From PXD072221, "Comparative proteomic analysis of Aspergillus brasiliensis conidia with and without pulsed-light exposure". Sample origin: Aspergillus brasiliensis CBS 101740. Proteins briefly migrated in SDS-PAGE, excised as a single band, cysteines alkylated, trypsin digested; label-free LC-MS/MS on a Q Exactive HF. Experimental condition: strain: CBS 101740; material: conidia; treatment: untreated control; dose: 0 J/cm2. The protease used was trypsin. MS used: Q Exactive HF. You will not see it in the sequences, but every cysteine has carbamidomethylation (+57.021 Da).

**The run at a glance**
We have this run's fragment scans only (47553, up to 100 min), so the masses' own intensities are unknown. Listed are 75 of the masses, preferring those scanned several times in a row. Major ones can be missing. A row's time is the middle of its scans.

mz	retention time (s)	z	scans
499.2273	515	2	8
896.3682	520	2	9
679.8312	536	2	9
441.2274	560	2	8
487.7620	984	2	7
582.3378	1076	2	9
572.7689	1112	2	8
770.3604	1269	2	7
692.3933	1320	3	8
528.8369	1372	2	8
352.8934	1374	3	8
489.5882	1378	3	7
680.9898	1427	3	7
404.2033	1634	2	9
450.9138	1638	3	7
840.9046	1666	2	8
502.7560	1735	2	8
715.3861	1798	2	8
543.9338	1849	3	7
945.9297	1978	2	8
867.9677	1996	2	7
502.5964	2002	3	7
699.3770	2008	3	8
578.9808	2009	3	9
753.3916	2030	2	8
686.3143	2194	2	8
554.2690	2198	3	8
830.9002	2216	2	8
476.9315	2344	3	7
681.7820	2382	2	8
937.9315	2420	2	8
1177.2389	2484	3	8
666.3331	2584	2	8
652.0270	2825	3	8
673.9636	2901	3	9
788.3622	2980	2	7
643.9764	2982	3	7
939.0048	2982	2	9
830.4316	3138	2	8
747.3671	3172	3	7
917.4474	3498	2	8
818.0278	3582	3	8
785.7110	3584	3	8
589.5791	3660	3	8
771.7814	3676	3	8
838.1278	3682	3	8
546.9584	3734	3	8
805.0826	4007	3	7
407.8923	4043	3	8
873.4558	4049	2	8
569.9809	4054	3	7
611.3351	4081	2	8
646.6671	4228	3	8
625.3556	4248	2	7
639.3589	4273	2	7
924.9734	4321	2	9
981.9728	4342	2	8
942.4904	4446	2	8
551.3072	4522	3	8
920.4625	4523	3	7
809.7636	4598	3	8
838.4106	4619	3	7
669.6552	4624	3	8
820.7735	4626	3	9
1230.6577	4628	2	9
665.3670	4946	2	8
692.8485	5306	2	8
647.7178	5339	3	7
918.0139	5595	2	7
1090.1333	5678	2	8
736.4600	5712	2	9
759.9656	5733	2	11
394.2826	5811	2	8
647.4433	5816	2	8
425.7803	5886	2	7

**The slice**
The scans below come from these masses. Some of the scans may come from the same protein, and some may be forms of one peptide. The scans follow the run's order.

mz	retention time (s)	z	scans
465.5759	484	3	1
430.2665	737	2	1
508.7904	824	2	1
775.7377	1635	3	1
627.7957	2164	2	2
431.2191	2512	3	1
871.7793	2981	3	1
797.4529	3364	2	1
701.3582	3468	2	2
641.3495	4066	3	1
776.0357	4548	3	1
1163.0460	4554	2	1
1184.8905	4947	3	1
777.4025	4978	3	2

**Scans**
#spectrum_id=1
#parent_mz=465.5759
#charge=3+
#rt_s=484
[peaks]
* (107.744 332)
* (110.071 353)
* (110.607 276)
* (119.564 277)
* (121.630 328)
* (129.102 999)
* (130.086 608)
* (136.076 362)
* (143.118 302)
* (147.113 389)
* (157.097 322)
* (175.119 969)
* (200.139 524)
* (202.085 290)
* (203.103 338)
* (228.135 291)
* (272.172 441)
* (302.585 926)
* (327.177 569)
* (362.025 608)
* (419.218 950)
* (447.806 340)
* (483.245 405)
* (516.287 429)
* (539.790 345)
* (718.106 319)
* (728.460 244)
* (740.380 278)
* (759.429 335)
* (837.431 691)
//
Best candidate: TTNLGAPSHAAQAR [99%]
Protein: Protein kinase domain-containing protein (ASPBRDRAFT_124368, A0A1L9UMA7)
Annotated peaks: 110.071 is immonium H; 175.119 is y(1); 203.103 is b(2); 327.177 is y(6)^2+; 419.218 is y(8)^2+; 483.245 is y(10)^2+; 516.287 is y(5); 539.790 is y(11)^2+; 740.380 is y(7); 837.431 is y(8)

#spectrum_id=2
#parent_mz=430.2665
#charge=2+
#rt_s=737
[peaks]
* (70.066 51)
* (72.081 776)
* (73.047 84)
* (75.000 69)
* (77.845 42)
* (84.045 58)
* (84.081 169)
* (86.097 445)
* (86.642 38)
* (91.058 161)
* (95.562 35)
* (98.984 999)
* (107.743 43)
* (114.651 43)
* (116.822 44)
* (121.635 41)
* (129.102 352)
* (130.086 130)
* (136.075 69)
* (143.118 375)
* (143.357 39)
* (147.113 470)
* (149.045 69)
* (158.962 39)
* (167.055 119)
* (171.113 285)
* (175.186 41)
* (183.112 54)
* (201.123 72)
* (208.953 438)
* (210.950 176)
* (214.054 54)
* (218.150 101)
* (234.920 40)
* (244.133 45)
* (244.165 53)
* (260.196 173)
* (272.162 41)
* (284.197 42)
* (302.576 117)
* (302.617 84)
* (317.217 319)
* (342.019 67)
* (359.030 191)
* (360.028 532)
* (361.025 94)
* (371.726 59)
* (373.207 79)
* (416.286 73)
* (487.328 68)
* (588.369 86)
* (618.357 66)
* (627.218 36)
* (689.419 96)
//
Best candidate: VATTAVVAK [99%]
Protein: 2-methylcitrate dehydratase (ASPBRDRAFT_46365, A0A1L9UBK0)
Annotated peaks: 72.081 is immonium V; 84.081 is immonium K-NH3; 129.102 is y(1)-H2O; 130.086 is y(1)-NH3; 143.118 is a(2); 147.113 is y(1); 171.113 is b(2); 201.123 is y(2)-NH3; 218.150 is y(2); 244.165 is y(5)^2+; 272.162 is b(3); 317.217 is y(3); 371.726 is y(8)-H2O^2+; 373.207 is b(4); 416.286 is y(4); 487.328 is y(5); 588.369 is y(6); 689.419 is y(7)

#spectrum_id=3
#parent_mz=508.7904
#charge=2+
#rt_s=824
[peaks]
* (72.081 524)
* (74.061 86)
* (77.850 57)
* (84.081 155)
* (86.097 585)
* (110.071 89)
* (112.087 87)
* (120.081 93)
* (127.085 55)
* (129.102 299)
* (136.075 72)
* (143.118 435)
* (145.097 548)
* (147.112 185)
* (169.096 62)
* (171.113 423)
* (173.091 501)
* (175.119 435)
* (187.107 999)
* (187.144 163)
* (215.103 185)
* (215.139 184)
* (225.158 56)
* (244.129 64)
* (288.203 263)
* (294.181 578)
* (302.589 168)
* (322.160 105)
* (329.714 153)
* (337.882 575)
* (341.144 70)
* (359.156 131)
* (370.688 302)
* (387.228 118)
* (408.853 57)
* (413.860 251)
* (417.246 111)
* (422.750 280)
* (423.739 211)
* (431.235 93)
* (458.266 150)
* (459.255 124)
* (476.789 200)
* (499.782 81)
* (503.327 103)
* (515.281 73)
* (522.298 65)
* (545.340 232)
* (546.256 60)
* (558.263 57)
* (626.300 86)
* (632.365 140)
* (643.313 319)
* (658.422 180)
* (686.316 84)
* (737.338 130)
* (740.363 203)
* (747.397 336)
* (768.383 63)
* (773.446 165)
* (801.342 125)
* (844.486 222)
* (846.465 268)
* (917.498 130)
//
Best candidate: TAADIKEIR [99%]
Protein: 2-methylcitrate dehydratase (ASPBRDRAFT_46365, A0A1L9UBK0)
Annotated peaks: 74.061 is a(1); 84.081 is immonium K-NH3; 86.097 is immonium L/I; 112.087 is immonium R-NH3; 145.097 is a(2); 173.091 is b(2); 175.119 is y(1); 244.129 is b(3); 288.203 is y(2); 329.714 is y(5)^2+; 341.144 is b(4)-H2O; 359.156 is b(4); 387.228 is y(6)^2+; 417.246 is y(3); 422.750 is y(7)^2+; 458.266 is y(8)^2+; 499.782 is precursor-H2O^2+; 545.340 is y(4); 658.422 is y(5); 773.446 is y(6); 844.486 is y(7)

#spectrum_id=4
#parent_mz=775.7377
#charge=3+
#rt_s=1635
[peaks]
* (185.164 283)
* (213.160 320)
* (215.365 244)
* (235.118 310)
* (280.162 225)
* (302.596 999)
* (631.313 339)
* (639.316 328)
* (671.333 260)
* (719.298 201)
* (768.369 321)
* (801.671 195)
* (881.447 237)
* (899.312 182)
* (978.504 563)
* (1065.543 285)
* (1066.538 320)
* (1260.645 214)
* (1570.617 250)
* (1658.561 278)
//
Best candidate: LVTPHAEPTTNVSPIHAEQQR [90%]
Protein: Protein kinase domain-containing protein (ASPBRDRAFT_124368, A0A1L9UMA7)
Annotated peaks: 185.164 is a(2); 213.160 is b(2); 235.118 is int PH; 631.313 is y(5); 671.333 is y(18)^3+; 768.369 is y(6); 881.447 is y(7); 978.504 is y(8); 1065.543 is y(9); 1066.538 is y(9) isotope; 1260.645 is b(12)

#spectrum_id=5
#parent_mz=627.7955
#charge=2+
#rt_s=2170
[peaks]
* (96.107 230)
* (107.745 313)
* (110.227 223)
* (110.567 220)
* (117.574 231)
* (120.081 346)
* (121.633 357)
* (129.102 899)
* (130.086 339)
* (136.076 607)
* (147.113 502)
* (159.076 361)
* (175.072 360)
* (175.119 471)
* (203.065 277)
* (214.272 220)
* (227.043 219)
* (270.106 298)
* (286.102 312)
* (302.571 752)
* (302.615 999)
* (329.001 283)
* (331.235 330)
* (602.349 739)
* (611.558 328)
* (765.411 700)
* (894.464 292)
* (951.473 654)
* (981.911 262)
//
Best candidate: DSTGEYGDVAIK [99%]
Protein: Protein kinase domain-containing protein (ASPBRDRAFT_124368, A0A1L9UMA7)
Annotated peaks: 129.102 is y(1)-H2O; 130.086 is y(1)-NH3; 136.076 is immonium Y; 147.113 is y(1); 159.076 is int TG; 175.072 is a(2); 203.065 is b(2); 286.102 is b(3)-H2O; 331.235 is y(3); 602.349 is y(6); 765.411 is y(7); 894.464 is y(8); 951.473 is y(9)

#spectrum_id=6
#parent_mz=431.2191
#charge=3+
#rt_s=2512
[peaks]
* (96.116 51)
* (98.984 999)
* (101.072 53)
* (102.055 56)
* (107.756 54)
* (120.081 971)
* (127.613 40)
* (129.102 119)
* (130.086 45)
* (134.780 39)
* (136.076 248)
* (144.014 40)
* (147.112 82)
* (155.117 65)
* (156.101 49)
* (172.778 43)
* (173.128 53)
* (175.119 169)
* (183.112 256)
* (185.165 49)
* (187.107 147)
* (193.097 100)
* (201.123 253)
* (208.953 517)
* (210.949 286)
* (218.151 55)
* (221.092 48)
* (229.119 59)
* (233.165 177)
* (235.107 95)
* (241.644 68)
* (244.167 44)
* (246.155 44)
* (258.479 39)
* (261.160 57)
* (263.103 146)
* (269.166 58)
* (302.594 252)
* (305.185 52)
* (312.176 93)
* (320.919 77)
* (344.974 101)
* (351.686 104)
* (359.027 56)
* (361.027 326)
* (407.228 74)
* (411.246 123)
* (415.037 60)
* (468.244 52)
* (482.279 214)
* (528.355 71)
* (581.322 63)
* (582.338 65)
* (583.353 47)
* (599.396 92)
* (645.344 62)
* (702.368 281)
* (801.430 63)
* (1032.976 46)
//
Best candidate: EVFDVGYAVHR [99%]
Protein: Protein kinase domain-containing protein (ASPBRDRAFT_124368, A0A1L9UMA7)
Annotated peaks: 102.055 is a(1); 120.081 is immonium F; 136.076 is immonium Y; 175.119 is y(1); 201.123 is a(2); 229.119 is b(2); 241.644 is y(4)^2+; 312.176 is y(2); 351.686 is y(6)^2+; 411.246 is y(3); 482.279 is y(4); 645.344 is y(5); 702.368 is y(6); 801.430 is y(7)

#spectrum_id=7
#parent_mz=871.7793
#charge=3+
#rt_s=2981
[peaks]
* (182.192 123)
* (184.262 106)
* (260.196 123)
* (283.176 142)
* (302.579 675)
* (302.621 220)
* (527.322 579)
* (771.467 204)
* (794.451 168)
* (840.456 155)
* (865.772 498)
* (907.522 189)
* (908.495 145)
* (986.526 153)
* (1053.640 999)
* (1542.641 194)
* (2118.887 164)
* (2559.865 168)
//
Best candidate: QPGDEDKVDEGEFIPGKGAGGIGVIK at M+1 [60%]
Protein: Protein kinase domain-containing protein (ASPBRDRAFT_124368, A0A1L9UMA7), if the peptide is right
Annotated peaks: 260.196 is y(2); 283.176 is int PGK; 527.322 is y(12)^2+; 771.467 is y(9); 865.772 is precursor-NH3^3+; 1053.640 is y(12); 1542.641 is b(14)-NH3

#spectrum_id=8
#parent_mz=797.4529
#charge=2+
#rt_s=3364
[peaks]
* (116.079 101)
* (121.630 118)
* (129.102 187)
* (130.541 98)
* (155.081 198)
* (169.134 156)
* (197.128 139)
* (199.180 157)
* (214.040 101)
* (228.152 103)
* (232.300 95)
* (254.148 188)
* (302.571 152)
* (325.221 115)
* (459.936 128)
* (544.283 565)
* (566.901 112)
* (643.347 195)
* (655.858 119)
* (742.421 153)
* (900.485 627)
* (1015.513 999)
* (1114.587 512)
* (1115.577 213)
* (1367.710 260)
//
Best candidate: LLGPVVDGTVVPNGTR [99%]
Protein: 2-methylcitrate dehydratase (ASPBRDRAFT_46365, A0A1L9UBK0)
Annotated peaks: 155.081 is int GP; 169.134 is int PV-CO; 197.128 is int PV; 199.180 is a(2); 254.148 is int GPV; 544.283 is y(5); 643.347 is y(6); 655.858 is y(13)^2+; 742.421 is y(7); 900.485 is y(9); 1015.513 is y(10); 1114.587 is y(11); 1367.710 is y(14)

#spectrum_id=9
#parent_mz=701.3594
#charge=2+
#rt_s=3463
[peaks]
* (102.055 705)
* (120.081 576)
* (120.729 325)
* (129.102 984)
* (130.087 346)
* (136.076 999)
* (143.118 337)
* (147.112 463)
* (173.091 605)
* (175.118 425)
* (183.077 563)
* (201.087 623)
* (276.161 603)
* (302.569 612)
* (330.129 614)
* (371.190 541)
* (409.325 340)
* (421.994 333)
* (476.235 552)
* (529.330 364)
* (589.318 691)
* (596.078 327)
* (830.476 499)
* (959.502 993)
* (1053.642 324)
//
Best candidate: EAEIEQIIAEEK [99%]
Protein: Protein kinase domain-containing protein (ASPBRDRAFT_124368, A0A1L9UMA7)
Annotated peaks: 102.055 is a(1); 129.102 is y(1)-H2O; 130.087 is y(1)-NH3; 147.112 is y(1); 173.091 is a(2); 183.077 is b(2)-H2O; 201.087 is b(2); 330.129 is b(3); 371.190 is int IEQ; 476.235 is y(4); 589.318 is y(5); 959.502 is y(8)

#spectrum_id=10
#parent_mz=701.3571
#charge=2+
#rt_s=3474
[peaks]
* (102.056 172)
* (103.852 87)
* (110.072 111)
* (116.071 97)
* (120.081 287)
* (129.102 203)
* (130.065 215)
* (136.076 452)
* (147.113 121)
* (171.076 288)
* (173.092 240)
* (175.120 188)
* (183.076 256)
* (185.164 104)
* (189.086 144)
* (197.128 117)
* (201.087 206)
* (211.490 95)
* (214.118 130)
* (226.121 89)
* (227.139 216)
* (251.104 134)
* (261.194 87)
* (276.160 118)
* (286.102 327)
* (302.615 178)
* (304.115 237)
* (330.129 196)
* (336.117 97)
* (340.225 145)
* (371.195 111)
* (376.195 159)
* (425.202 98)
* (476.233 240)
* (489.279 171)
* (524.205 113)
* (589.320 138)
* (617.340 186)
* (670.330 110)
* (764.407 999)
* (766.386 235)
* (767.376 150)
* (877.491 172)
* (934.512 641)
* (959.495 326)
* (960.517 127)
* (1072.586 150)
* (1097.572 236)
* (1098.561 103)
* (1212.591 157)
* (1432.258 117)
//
The same precursor as scan 9 and at about the same time. Recurring here: scan 9's b(2), b(3), y(1), y(4), y(5) and y(8).
Best candidate: EAEIEQIIAEEK [99%]
Protein: Protein kinase domain-containing protein (ASPBRDRAFT_124368, A0A1L9UMA7)
Annotated peaks: 102.056 is a(1); 129.102 is y(1)-H2O; 147.113 is y(1); 173.092 is a(2); 183.076 is b(2)-H2O; 201.087 is b(2); 330.129 is b(3); 425.202 is b(4)-H2O; 476.233 is y(4); 589.320 is y(5); 959.495 is y(8); 1072.586 is y(9)

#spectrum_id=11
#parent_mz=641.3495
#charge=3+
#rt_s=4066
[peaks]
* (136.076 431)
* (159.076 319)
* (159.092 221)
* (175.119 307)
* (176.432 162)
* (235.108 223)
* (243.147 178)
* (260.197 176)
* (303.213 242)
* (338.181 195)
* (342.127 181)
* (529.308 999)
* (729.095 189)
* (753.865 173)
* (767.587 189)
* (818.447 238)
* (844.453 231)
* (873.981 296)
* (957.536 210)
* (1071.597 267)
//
Best candidate: SAQDLISHLLTVDPEKR [90%]
Protein: Protein kinase domain-containing protein (ASPBRDRAFT_124368, A0A1L9UMA7)
Annotated peaks: 159.076 is b(2); 175.119 is y(1); 303.213 is y(2); 338.181 is int ISH; 342.127 is int DPE; 529.308 is y(4); 818.447 is y(14)^2+; 844.453 is y(7); 873.981 is y(15)-NH3^2+; 957.536 is y(8)

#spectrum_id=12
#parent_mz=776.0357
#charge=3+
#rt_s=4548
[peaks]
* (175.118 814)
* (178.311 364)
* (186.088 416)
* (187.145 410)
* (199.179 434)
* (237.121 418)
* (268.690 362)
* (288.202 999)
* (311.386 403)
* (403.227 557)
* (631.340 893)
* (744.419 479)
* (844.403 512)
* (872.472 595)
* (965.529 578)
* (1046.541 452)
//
Best candidate: LTANDYADGSEAASSQLLDDLR at M+1 [90%]
Protein: 2-methylcitrate dehydratase (ASPBRDRAFT_46365, A0A1L9UBK0)
Annotated peaks: 175.118 is y(1); 186.088 is int AN; 187.145 is a(2); 288.202 is y(2); 403.227 is y(3); 631.340 is y(5); 744.419 is y(6); 872.472 is y(7); 1046.541 is y(9)

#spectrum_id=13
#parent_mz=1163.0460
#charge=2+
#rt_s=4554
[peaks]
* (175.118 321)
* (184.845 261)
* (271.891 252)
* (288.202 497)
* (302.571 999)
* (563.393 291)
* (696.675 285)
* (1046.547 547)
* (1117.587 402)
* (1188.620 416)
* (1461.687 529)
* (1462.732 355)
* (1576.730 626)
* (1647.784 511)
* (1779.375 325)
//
Best candidate: LTANDYADGSEAASSQLLDDLR [90%]
Protein: 2-methylcitrate dehydratase (ASPBRDRAFT_46365, A0A1L9UBK0)
Annotated peaks: 175.118 is y(1); 288.202 is y(2); 1046.547 is y(9); 1117.587 is y(10); 1188.620 is y(11); 1576.730 is y(15); 1647.784 is y(16)

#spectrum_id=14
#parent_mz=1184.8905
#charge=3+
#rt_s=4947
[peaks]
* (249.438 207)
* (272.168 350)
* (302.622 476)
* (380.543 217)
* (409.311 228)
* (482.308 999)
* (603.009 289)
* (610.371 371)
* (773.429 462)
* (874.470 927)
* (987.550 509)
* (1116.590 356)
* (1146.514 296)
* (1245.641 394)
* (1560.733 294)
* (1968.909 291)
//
Best candidate: GANPSTAFQSALNPLNEDYDEAEEITYQPLPR at M+2 [40%]; GANPSTAFQSALN[Deamidated]PLNEDYDEAEEITYQPLPR at M+1 [25%]; GAN[Deamidated]PSTAFQSALNPLNEDYDEAEEITYQPLPR at M+1 [15%]
Protein: Protein kinase domain-containing protein (ASPBRDRAFT_124368, A0A1L9UMA7), if the peptide is right
Annotated peaks (first sequence): 272.168 is y(2); 482.308 is y(4); 610.371 is y(5); 773.429 is y(6); 874.470 is y(7); 987.550 is y(8); 1116.590 is y(9); 1146.514 is y(19)^2+; 1245.641 is y(10); 1560.733 is y(13)

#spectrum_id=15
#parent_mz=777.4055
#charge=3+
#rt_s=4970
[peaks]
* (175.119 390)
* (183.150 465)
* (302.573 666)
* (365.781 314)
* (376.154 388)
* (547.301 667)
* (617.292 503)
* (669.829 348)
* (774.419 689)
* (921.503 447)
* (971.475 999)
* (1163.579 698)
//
Best candidate: VPGTPYQLDPVNGAFNIGAMIR [90%]
Protein: 2-methylcitrate dehydratase (ASPBRDRAFT_46365, A0A1L9UBK0)
Annotated peaks: 175.119 is y(1); 547.301 is y(5); 617.292 is int PYQLD; 774.419 is y(7); 921.503 is y(8); 971.475 is b(9); 1163.579 is y(11)

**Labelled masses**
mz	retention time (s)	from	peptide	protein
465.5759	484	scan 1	TTNLGAPSHAAQAR	Protein kinase domain-containing protein (A0A1L9UMA7)
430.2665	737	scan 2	VATTAVVAK	2-methylcitrate dehydratase (A0A1L9UBK0)
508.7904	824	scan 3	TAADIKEIR	2-methylcitrate dehydratase (A0A1L9UBK0)
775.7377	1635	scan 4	LVTPHAEPTTNVSPIHAEQQR	Protein kinase domain-containing protein (A0A1L9UMA7)
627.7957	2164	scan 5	DSTGEYGDVAIK	Protein kinase domain-containing protein (A0A1L9UMA7)
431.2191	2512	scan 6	EVFDVGYAVHR	Protein kinase domain-containing protein (A0A1L9UMA7)
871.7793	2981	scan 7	QPGDEDKVDEGEFIPGKGAGGIGVIK at M+1 (uncertain)	Protein kinase domain-containing protein (A0A1L9UMA7), if the peptide is right
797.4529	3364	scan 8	LLGPVVDGTVVPNGTR	2-methylcitrate dehydratase (A0A1L9UBK0)
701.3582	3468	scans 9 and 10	EAEIEQIIAEEK	Protein kinase domain-containing protein (A0A1L9UMA7)
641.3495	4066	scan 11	SAQDLISHLLTVDPEKR	Protein kinase domain-containing protein (A0A1L9UMA7)
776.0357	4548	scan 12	LTANDYADGSEAASSQLLDDLR at M+1	2-methylcitrate dehydratase (A0A1L9UBK0)
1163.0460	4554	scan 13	LTANDYADGSEAASSQLLDDLR	2-methylcitrate dehydratase (A0A1L9UBK0)
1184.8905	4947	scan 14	GANPSTAFQSALNPLNEDYDEAEEITYQPLPR at M+2 (only a guess)	Protein kinase domain-containing protein (A0A1L9UMA7), if the peptide is right
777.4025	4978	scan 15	VPGTPYQLDPVNGAFNIGAMIR	2-methylcitrate dehydratase (A0A1L9UBK0)

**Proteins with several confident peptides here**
- Scans 1, 4, 5, 6, 9, 10 and 11: 6 peptides of Protein kinase domain-containing protein (ASPBRDRAFT_124368, A0A1L9UMA7). These scans cover residues 19-39, 79-90, 124-135, 382-398, 479-489 and 564-577 of its 633 residues. Scans 7 and 14 may belong here too.
- Scans 2, 3, 8, 12, 13 and 15: 5 peptides of 2-methylcitrate dehydratase (ASPBRDRAFT_46365, A0A1L9UBK0). These scans cover residues 121-158, 242-250, 378-386 and 427-448 of its 558 residues.